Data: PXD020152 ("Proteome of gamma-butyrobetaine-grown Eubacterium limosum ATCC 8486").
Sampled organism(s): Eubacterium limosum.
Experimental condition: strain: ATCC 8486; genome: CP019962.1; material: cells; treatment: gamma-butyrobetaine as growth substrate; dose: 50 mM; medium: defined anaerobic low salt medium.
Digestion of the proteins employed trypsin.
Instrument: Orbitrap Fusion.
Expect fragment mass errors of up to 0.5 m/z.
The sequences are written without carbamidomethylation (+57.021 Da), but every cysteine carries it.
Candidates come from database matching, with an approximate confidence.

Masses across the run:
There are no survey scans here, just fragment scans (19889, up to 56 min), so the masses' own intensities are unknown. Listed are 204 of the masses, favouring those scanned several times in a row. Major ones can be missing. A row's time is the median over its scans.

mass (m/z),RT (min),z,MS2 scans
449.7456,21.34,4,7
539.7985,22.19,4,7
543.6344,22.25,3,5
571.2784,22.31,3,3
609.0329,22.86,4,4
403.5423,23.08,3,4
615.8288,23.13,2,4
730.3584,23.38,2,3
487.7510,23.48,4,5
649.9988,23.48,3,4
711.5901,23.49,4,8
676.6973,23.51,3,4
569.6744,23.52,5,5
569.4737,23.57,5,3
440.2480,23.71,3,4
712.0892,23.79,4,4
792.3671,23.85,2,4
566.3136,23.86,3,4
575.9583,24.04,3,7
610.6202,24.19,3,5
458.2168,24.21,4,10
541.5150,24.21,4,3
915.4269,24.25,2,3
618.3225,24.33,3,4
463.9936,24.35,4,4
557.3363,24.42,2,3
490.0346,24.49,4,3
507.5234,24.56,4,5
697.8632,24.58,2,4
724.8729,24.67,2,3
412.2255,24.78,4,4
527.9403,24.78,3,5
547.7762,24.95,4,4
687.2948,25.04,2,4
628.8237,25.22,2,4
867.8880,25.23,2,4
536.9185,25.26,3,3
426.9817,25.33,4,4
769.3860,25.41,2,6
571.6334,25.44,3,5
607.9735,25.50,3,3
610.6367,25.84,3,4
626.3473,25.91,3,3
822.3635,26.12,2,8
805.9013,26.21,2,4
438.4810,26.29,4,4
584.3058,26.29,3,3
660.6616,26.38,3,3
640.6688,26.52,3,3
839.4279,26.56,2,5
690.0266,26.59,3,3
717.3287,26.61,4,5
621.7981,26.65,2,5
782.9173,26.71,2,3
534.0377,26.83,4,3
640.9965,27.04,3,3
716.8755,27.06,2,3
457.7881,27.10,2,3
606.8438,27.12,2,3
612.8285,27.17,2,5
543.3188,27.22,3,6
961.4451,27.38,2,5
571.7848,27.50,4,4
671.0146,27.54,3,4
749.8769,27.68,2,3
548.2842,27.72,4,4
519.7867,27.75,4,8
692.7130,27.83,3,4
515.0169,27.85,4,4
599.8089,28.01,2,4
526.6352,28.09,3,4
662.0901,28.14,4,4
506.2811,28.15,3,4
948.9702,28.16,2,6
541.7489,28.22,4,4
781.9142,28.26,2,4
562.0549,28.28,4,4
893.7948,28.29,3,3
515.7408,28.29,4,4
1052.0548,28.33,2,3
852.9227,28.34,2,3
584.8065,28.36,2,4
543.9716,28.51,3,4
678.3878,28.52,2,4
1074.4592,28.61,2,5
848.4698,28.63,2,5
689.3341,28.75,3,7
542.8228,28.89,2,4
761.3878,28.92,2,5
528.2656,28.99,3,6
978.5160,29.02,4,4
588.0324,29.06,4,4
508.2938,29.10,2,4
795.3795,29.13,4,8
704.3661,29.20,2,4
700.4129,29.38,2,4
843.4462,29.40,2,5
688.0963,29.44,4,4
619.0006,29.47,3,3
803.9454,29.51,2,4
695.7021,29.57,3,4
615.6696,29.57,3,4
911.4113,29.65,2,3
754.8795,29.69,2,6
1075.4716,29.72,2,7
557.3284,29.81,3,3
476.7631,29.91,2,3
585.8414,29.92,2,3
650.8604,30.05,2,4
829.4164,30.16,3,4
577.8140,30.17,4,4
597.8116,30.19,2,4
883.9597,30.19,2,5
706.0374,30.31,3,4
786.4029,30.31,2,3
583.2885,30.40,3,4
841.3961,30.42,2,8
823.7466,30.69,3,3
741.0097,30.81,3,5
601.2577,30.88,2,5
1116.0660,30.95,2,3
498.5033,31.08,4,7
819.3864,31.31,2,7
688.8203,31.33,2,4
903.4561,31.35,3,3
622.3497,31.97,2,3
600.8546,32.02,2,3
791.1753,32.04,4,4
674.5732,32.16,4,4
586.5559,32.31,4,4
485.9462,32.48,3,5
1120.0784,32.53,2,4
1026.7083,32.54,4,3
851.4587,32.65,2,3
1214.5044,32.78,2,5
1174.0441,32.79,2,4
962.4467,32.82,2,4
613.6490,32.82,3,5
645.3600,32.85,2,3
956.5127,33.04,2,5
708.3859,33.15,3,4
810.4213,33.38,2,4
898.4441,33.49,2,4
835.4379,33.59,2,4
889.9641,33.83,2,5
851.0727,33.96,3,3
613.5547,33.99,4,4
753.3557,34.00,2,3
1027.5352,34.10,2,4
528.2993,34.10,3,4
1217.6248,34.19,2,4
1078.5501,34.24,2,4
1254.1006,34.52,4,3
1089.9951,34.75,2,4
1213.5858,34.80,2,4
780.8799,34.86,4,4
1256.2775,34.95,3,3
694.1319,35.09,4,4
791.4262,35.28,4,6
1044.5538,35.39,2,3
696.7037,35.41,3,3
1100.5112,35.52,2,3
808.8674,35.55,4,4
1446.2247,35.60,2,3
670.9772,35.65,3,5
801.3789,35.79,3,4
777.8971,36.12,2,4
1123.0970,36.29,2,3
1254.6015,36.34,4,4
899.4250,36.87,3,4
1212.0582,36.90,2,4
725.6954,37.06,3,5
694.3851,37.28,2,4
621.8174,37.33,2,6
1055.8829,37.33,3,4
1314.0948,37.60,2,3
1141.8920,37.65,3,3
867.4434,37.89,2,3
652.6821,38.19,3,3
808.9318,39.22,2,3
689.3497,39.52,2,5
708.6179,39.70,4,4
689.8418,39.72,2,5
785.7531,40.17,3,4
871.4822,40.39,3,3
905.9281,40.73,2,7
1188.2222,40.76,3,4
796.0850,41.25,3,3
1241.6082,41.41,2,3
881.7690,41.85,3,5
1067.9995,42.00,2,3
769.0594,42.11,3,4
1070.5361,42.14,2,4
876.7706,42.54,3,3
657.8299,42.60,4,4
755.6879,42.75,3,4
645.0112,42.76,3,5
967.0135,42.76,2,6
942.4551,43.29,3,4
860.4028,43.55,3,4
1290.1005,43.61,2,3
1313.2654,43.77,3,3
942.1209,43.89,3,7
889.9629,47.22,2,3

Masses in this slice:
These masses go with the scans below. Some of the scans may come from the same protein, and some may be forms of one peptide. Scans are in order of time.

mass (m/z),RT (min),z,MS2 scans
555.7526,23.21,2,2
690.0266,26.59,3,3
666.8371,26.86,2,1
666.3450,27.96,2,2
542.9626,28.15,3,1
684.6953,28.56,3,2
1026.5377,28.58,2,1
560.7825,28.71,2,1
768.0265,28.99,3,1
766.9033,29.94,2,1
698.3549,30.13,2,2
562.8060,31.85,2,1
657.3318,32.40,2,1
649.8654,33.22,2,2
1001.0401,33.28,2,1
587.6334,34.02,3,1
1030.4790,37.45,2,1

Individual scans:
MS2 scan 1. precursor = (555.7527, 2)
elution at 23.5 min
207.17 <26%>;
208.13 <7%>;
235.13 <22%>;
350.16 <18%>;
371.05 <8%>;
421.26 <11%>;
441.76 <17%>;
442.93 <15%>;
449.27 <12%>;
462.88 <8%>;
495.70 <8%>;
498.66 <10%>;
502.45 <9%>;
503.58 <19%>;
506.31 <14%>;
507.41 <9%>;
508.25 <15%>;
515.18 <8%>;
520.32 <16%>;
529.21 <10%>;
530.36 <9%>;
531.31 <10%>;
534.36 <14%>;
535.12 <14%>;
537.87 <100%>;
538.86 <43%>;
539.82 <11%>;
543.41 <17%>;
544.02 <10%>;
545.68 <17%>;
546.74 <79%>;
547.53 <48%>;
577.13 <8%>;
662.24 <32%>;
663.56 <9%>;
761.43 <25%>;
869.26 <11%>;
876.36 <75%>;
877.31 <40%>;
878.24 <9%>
Ion assignments: y4 534.36, y5 +Q 662.24, y6 +V 761.43, y7 +D 876.36, b2 +SF 235.13, b3 +D 350.16, b4 +V 449.27, a2 207.17, a4 421.26, precursor-18^2 546.74, y7 isotope 877.31
Likeliest peptide: SFDVQEEEK [99%]

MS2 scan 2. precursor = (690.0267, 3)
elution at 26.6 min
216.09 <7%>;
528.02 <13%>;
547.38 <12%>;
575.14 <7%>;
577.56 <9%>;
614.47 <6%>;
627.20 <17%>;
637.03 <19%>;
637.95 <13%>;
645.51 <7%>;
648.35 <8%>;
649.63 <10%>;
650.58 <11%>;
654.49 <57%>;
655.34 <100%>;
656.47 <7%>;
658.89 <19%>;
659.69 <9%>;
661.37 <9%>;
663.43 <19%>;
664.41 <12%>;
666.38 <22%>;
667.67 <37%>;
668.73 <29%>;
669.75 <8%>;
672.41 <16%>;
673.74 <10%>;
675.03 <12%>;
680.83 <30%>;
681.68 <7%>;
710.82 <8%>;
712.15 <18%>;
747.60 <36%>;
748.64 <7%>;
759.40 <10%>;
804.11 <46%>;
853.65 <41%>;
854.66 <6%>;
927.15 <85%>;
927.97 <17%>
Ion assignments: y6 645.51, y10^2 528.02, y11^2 +V 577.56, y13^2 +GV 655.34, y14^2 +L 712.15, y15^2 +A 747.60, y16^2 +L 804.11, y17^2 +V 853.65, y18^2 +M(ox) 927.15, y19^3 +Q 661.37, b2 +SQ 216.09, b5 +M(ox)VL 575.14, b7 +AL 759.40, b13^2 648.35, a5 547.38, y12^2 or y6-18 627.20
Likeliest peptide: SQM(ox)VLALGVVHSGQAAEAQR [99%]

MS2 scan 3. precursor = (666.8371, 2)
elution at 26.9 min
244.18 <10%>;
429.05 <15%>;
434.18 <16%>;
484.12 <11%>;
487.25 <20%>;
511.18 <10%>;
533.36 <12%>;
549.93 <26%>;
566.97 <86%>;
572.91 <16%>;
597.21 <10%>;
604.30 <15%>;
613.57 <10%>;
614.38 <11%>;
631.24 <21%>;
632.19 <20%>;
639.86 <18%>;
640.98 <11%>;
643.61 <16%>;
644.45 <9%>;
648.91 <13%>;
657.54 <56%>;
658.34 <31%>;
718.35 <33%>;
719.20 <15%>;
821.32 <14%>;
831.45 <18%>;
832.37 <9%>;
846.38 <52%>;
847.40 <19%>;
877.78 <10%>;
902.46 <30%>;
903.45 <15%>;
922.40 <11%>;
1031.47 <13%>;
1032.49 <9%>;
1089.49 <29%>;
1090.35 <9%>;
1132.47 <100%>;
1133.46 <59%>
Ion assignments: y4 434.18, y5 +V 533.36, y6 +A 604.30, y8 +LN(deam) 832.37, y9 +A 903.45, y11 +ND 1132.47, y11^2 566.97, b6 614.38, b5-17 484.12, b6-17 597.21, precursor-18^2 657.54, y11 isotope 1133.46
Likeliest peptide: SINDALN(deam)AVDATK [50%]; alternatively SIN(deam)DALNAVDATK [45%]

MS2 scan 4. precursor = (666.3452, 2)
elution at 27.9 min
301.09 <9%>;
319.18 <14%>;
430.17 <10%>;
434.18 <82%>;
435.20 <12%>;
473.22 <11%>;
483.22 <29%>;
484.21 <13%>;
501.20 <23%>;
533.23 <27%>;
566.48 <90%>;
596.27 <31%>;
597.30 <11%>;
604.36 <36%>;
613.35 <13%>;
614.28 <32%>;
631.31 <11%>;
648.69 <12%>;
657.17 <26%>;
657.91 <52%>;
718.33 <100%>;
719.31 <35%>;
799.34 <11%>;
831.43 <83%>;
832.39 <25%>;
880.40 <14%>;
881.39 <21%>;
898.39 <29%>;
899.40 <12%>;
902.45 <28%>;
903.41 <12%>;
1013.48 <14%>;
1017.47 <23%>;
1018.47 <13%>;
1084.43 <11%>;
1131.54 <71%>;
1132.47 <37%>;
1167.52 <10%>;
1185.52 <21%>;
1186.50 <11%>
Ion assignments: y3 +ATK 319.18, y4 +D 434.18, y5 +V 533.23, y6 +A 604.36, y7 +N 718.33, y8 +L 831.43, y9 +A 902.45, y10 +D 1017.47, y11 +N 1131.54, y11^2 566.48, b4 430.17, b5 +A 501.20, b6 +L 614.28, b8 +NA 799.34, b9 +V 898.39, b10 +D 1013.48, b11 +A 1084.43, b12 +T 1185.52, y3-18 301.09, b5-18 483.22, b6-18 596.27, b9-18 880.40, b9-17 881.39, b12-18 1167.52, a5 473.22, precursor-18^2 657.17, y4 isotope 435.20, y7 isotope 719.31, y8 isotope 832.39, b9 isotope 899.40, y9 isotope 903.41, y10 isotope 1018.47, y11 isotope 1132.47, b12 isotope 1186.50
Likeliest peptide: SINDALNAVDATK [99%]

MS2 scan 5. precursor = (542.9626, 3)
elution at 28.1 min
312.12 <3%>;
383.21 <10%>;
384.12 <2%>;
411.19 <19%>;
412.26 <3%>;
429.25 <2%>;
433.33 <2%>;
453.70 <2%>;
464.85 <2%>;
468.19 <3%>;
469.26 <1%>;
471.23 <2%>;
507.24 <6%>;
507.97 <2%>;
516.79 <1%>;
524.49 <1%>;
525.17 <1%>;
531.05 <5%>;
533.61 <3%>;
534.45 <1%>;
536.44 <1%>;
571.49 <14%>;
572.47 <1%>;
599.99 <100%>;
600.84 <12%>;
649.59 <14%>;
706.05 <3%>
Ion assignments: y8^2 464.85, y10^2 +GR 571.49, y11^2 +G 599.99, y12^2 +V 649.59, y13^3 +L 471.23, b3-18 312.12, b4-18 411.19, b5-18 468.19, b4-18 isotope 412.26, b5-18 isotope 469.26
Likeliest peptide: ESLVGGRPLEELEAK [90%]

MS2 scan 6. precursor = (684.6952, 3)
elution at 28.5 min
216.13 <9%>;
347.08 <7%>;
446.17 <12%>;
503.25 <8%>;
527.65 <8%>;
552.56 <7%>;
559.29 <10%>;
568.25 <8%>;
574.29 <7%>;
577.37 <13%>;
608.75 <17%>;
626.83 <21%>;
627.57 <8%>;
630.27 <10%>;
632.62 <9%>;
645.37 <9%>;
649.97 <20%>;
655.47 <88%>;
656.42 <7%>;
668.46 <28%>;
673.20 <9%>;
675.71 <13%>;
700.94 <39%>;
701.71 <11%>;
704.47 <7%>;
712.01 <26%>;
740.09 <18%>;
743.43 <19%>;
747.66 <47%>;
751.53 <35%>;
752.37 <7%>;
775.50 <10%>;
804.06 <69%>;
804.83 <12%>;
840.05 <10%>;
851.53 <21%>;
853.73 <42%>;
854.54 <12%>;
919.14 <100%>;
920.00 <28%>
Compared with scan 2, the neutral mass is about 15.99 Da lighter. Shared peaks include that scan's y6, y10^2, y11^2, y13^2, y14^2, y15^2, y16^2 and y17^2. Moved by the same mass, divided by the ion's charge: that scan's b5 to 559.29, b7 to 743.43, y18^2 to 919.14.
Ion assignments: y4 503.25, y5 +A 574.29, y6 +A 645.37, y10^2 527.65, y11^2 +V 577.37, y12^2 +V 626.83, y13^2 +G 655.47, y14^2 +L 712.01, y15^2 +A 747.66, y16^2 +L 804.06, y17^2 +V 853.73, y18^2 +M 919.14, b2 +SQ 216.13, b3 +M 347.08, b4 +V 446.17, b5 +L 559.29, b6 +A 630.27, b7 +L 743.43, b14^2 704.47, b15^2 +A 740.09, b16^2 +A 775.50, b17^2 +E 840.05, b11^2 or y11-18^2 568.25
Likeliest peptide: SQMVLALGVVHSGQAAEAQR [99%]

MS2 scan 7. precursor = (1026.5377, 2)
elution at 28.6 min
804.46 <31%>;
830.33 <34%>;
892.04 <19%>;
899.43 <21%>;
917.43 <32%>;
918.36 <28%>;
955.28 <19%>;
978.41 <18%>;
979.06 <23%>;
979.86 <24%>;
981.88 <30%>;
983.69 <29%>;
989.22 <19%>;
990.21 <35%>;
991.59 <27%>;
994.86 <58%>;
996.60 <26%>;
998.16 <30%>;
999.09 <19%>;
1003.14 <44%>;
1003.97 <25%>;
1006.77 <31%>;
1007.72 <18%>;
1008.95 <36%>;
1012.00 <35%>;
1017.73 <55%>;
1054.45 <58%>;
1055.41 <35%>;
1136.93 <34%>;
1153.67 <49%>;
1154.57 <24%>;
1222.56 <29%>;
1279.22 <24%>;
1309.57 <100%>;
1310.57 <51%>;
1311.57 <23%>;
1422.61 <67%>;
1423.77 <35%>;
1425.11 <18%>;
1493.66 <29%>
Ion assignments: y8 830.33, y9 +S 917.43, y10 +H 1054.45, y11 +V 1153.67, y13 +GV 1309.57, y14 +L 1422.61, y15 +A 1493.66, b9 899.43, b12 +VHS 1222.56, precursor-18^2 1017.73, y10 isotope 1055.41, y11 isotope 1154.57, y13 isotope 1310.57, y14 isotope 1423.77
Likeliest peptide: SQMVLALGVVHSGQAAEAQR [90%]

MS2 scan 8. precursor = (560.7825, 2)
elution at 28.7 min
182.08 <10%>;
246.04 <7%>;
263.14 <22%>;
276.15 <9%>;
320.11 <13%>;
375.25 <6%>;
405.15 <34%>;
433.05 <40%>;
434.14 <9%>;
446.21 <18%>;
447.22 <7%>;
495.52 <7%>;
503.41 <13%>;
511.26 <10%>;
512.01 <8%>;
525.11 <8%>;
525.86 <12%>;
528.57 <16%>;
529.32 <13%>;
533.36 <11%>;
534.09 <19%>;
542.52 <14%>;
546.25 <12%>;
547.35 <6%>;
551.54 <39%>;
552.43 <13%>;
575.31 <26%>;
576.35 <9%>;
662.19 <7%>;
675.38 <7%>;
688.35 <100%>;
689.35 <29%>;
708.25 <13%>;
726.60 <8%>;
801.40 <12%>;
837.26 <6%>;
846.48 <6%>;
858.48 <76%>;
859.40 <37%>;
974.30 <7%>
Ion assignments: y2 +EK 276.15, y3 +V 375.25, y4 +A 446.21, y5 +E 575.31, y6 +L 688.35, y7 +I 801.40, y8 +G 858.48, y9^2 +M(ox) 503.41, b2 +DM(ox) 263.14, b3 +G 320.11, b4 +I 433.05, b5 +L 546.25, b6 +E 675.38, b9 +AVE 974.30, b2-17 246.04, a4 405.15, precursor-18^2 551.54, b4 isotope 434.14, y4 isotope 447.22, y5 isotope 576.35, y6 isotope 689.35, y8 isotope 859.40
Likeliest peptide: DM(ox)GILEAVEK [99%]

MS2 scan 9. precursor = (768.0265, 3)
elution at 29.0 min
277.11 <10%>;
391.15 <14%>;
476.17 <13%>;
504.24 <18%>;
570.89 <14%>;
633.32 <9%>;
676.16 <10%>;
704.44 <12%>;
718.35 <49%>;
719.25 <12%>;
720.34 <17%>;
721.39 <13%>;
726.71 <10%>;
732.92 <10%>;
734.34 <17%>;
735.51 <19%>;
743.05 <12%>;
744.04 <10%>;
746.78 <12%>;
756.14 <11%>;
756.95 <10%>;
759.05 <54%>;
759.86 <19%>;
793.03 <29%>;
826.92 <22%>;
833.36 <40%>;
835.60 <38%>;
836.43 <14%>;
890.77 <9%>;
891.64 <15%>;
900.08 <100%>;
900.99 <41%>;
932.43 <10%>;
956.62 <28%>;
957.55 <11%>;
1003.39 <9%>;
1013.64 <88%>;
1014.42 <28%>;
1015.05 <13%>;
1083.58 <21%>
Ion assignments: y6 718.35, y7 +D 833.36, y9 +GI 1003.39, y10^2 +H 570.89, y13^2 +CLA 743.05, y15^2 +QG 835.60, y16^2 +E 900.08, y17^2 +I 956.62, y18^2 +N 1013.64, y18^3 676.16, b2 +FE 277.11, b3 +N 391.15, b4 +I 504.24, b5 +E 633.32, b13^2 735.51, b14^2 +D 793.03, b18^2 1015.05, b17-18^2 932.43, y6 isotope 719.25
Likeliest peptide: FENIEQGCLAHGIDPEAM(ox)VR [99%]

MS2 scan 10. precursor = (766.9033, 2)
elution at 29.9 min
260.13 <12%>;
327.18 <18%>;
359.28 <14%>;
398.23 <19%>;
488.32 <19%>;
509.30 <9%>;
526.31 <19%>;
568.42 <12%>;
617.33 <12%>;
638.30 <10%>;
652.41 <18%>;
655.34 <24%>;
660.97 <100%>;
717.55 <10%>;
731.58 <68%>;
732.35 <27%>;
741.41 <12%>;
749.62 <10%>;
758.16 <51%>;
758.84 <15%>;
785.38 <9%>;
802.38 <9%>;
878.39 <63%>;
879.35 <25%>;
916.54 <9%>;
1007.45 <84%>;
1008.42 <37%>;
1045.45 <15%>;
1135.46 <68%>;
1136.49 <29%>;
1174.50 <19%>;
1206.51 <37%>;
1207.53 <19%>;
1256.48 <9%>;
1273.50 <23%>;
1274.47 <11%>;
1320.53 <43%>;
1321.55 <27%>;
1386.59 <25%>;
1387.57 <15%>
Ion assignments: y2 +LK 260.13, y3 +V 359.28, y4 +E 488.32, y5 +E 617.33, y6 +N 731.58, y7 +F 878.39, y8 +E 1007.45, y9 +Q 1135.46, y9^2 568.42, y10 +A 1206.51, y11 +N 1320.53, y11^2 660.97, y12^2 +I 717.55, b3 +VIN 327.18, b4 +A 398.23, b5 +Q 526.31, b6 +E 655.34, b7 +F 802.38, b8 +N 916.54, b9 +E 1045.45, b10 +E 1174.50, b11 +V 1273.50, b12 +L 1386.59, b5-17 509.30, b6-17 638.30, b7-17 785.38, b11-17 1256.48, precursor-18^2 758.16, precursor-17^2 758.84, y7 isotope 879.35, y8 isotope 1008.42, y9 isotope 1136.49, y10 isotope 1207.53, b11 isotope 1274.47, y11 isotope 1321.55, b12 isotope 1387.57
Likeliest peptide: VINAQEFNEEVLK [99%]

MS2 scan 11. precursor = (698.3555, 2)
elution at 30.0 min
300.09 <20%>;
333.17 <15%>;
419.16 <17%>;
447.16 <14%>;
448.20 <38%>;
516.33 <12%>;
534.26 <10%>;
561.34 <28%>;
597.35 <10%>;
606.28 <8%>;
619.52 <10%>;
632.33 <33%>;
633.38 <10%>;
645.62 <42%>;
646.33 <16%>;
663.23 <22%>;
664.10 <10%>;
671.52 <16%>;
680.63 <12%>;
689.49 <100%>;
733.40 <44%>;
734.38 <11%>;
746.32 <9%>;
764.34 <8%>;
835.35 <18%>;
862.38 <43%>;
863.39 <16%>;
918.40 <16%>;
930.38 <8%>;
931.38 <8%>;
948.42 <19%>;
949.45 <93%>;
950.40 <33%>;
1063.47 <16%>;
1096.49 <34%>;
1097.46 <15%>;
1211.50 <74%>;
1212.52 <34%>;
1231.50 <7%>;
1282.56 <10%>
Ion assignments: y3 +SVK 333.17, y4 +D 448.20, y5 +L 561.34, y6 +A 632.33, y7 +T 733.40, y8 +E 862.38, y9 +S 949.45, y10 +F 1096.49, y11 +D 1211.50, y11^2 606.28, y12 +A 1282.56, b3 +IAD 300.09, b4 +F 447.16, b5 +S 534.26, b6 +E 663.23, b7 +T 764.34, b8 +A 835.35, b9 +L 948.42, b10 +D 1063.47, y11-18^2 597.35, b5-18 516.33, b7-18 746.32, b9-18 930.38, b12-18 1231.50, a4 419.16, precursor-18^2 689.49, y6 isotope 633.38, b6 isotope 664.10, y7 isotope 734.38, y8 isotope 863.39, y9 isotope 950.40, y10 isotope 1097.46, y11 isotope 1212.52
Likeliest peptide: IADFSETALDSVK [99%]

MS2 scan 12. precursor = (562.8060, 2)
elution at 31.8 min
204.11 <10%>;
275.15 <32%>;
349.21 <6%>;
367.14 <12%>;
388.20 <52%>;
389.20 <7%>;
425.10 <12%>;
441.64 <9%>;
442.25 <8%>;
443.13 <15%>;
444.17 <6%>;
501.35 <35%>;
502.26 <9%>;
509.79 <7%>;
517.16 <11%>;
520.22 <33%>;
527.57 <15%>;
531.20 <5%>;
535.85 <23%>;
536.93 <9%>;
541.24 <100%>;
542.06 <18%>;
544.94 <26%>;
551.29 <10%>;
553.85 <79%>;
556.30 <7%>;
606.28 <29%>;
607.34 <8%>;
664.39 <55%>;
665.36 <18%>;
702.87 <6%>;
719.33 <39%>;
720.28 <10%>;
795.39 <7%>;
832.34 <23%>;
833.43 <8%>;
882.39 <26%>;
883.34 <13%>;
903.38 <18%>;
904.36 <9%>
Ion assignments: y2 +GK 204.11, y3 +A 275.15, y4 +L 388.20, y5 +I 501.35, y6 +Y 664.39, y7 +M 795.39, y8 +S 882.39, y8^2 441.64, b4-18 443.13, b5-18 606.28, b6-18 719.33, b7-18 832.34, b8-18 903.38, precursor-18^2 553.85, y4 isotope 389.20, y5 isotope 502.26, b5-18 isotope 607.34, y6 isotope 665.36, b6-18 isotope 720.28, b7-18 isotope 833.43, y8 isotope 883.34, b8-18 isotope 904.36
Likeliest peptide: ELSMYILAGK [99%]

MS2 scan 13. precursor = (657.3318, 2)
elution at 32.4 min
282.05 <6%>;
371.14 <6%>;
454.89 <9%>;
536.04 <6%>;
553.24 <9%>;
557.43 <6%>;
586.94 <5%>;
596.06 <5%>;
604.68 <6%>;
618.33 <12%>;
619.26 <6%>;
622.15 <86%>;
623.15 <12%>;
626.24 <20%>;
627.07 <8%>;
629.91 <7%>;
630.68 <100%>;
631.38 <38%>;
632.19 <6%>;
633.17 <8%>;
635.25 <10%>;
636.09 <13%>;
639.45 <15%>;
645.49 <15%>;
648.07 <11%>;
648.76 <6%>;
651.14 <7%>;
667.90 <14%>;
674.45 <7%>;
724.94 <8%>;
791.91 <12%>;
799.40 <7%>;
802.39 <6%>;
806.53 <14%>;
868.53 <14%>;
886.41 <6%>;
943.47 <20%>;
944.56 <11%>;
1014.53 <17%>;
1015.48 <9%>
Ion assignments: y4 553.24, y6 +FV 799.40, y7 +S 886.41, y8 +G 943.47, y9 +A 1014.53, y10^2 +V 557.43, b4 371.14, y5-17 635.25, y7-18 868.53, b3-18 282.05, y8 isotope 944.56, y9 isotope 1015.48
Likeliest peptide: EAVAGSFVQFMK [99%]

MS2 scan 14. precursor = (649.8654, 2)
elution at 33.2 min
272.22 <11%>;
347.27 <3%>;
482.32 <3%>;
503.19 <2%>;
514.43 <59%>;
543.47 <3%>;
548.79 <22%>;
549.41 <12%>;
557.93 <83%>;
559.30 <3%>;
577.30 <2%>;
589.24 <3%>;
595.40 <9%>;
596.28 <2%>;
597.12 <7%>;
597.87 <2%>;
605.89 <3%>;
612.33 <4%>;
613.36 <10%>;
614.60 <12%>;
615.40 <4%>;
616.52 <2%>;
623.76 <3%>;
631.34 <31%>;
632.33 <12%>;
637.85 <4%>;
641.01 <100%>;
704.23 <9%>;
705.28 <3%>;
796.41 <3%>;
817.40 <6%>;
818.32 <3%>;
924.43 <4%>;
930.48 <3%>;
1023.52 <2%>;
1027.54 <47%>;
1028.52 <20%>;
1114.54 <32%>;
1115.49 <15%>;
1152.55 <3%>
Ion assignments: y3 +AEK 347.27, y5 +EL 589.24, y6 +D 704.23, y7 +L 817.40, y8 +I 930.48, y9 +P 1027.54, y9^2 514.43, y10 +S 1114.54, y10^2 557.93, y11^2 +L 614.60, b3 +ALS 272.22, b5 +PI 482.32, b6 +L 595.40, b10 1023.52, b11 +E 1152.55, y10-18^2 548.79, b6-18 577.30, a9 924.43, precursor-18^2 641.01, b6 isotope 596.28, y6 isotope 705.28, y7 isotope 818.32, y9 isotope 1028.52, y10 isotope 1115.49
Likeliest peptide: ALSPILDELAEK [99%]

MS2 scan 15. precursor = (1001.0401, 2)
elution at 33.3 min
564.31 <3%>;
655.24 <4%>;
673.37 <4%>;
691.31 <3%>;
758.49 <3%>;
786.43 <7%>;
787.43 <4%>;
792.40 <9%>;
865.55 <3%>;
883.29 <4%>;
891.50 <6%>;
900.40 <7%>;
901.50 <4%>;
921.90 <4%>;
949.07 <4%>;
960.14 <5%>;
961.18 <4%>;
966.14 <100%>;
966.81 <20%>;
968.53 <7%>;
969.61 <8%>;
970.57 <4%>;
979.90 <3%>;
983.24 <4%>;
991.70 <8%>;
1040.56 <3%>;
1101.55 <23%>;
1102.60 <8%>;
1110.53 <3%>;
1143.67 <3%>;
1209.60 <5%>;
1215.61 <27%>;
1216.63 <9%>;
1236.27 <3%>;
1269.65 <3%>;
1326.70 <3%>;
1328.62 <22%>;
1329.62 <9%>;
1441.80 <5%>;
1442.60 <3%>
Ion assignments: y7 691.31, y8 +T 792.40, y9 +V 891.50, y11 +PI 1101.55, y12 +N 1215.61, y13 +I 1328.62, y14 +I 1441.80, y17^2 +AGC 865.55, b8 786.43, b9 +N 900.40, b11 +PI 1110.53, b12 +V 1209.60, b7-18 655.24, a8 758.49, b8 isotope 787.43, b9 isotope 901.50, y11 isotope 1102.60, y12 isotope 1216.63, y13 isotope 1329.62
Likeliest peptide: SALAGCIINPIVTSDASIAK [90%]

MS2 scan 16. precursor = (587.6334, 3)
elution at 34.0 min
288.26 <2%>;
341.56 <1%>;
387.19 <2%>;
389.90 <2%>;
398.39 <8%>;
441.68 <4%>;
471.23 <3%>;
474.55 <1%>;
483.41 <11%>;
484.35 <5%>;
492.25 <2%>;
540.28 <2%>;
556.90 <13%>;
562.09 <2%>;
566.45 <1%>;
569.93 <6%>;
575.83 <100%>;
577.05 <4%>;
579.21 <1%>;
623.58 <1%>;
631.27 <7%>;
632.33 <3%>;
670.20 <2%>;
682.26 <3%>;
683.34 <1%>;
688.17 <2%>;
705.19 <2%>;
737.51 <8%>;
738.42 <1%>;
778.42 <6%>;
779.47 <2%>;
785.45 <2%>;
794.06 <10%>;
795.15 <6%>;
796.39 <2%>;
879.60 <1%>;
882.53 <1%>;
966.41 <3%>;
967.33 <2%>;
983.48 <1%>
Ion assignments: y2 +LR 288.26, y3 +V 387.19, y5 +DE 631.27, y6 +F 778.42, y8 +ST 966.41, y9^2 +I 540.28, b6 682.26, b7^2 +I 398.39, b8^2 +S 441.68, b13^2 737.51, b14^2 +L 794.06, b10-18^2 556.90, b9-18^2 or y8^2 483.41, y5 isotope 632.33, b6 isotope 683.34, y6 isotope 779.47, y8 isotope 967.33
Likeliest peptide: HTNESLISTFDEVLR [99%]

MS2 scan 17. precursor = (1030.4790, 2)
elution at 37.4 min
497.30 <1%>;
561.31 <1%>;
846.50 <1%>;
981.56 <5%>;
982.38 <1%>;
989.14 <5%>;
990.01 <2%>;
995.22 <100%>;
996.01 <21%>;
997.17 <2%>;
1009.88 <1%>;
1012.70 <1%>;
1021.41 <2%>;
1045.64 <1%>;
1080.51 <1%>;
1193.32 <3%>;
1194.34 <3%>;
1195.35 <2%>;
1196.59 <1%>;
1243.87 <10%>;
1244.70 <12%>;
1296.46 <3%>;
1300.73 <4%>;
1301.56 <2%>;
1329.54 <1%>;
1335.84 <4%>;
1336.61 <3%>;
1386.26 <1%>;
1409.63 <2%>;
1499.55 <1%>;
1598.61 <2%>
Ion assignments: y12 1296.46, b13 1499.55, b14 +V 1598.61
Likeliest peptide: MFNEELTDSFDGIVDISK [90%]

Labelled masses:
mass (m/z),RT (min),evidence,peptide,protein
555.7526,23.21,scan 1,SFDVQEEEK,Toxic anion resistance protein (A0AAC9QUK8)
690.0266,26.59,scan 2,SQM(ox)VLALGVVHSGQAAEAQR,Toxic anion resistance protein (A0AAC9QUK8)
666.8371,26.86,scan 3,SINDALN(deam)AVDATK (site uncertain),DUF1858 domain-containing protein (A0AAC9QW54)
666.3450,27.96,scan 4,SINDALNAVDATK,DUF1858 domain-containing protein (A0AAC9QW54)
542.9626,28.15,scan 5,ESLVGGRPLEELEAK,Thioredoxin (A0AAC9QTS5)
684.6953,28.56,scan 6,SQMVLALGVVHSGQAAEAQR,Toxic anion resistance protein (A0AAC9QUK8)
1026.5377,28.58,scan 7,SQMVLALGVVHSGQAAEAQR,Toxic anion resistance protein (A0AAC9QUK8)
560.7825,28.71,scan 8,DM(ox)GILEAVEK,DUF1858 domain-containing protein (A0AAC9QW54)
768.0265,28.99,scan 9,FENIEQGCLAHGIDPEAM(ox)VR,DUF1858 domain-containing protein (A0AAC9QW54)
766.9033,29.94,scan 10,VINAQEFNEEVLK,Thioredoxin (A0AAC9QTS5)
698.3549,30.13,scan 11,IADFSETALDSVK,Toxic anion resistance protein (A0AAC9QUK8)
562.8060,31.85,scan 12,ELSMYILAGK,Toxic anion resistance protein (A0AAC9QUK8)
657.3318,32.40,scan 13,EAVAGSFVQFMK,Uncharacterized protein (A0AAC9W442)
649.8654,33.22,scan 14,ALSPILDELAEK,Thioredoxin (A0AAC9QTS5)
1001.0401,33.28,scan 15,SALAGCIINPIVTSDASIAK,Uncharacterized protein (A0AAC9W442)
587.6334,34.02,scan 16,HTNESLISTFDEVLR,Toxic anion resistance protein (A0AAC9QUK8)
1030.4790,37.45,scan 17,MFNEELTDSFDGIVDISK,Uncharacterized protein (A0AAC9W442)

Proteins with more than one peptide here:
- Scans 1, 2, 6, 7, 11, 12 and 16: 5 peptides of Toxic anion resistance protein (B2M23_10605, A0AAC9QUK8). These scans cover residues 80-92, 112-120, 181-190, 278-297 and 337-351 of its 383 residues.
- Scans 3, 4, 8 and 9: 3 peptides of DUF1858 domain-containing protein (B2M23_14835, A0AAC9QW54). These scans cover residues 7-16 and 39-71 of its 71 residues.
- Scans 5, 10 and 14: 3 peptides of Thioredoxin (B2M23_07655, A0AAC9QTS5). These scans cover residues 4-16, 35-46 and 85-99 of its 105 residues.
- Scans 13, 15 and 17: 3 peptides of Uncharacterized protein (B2M23_14830, A0AAC9W442). These scans cover residues 9-26, 181-200 and 343-354 of its 398 residues.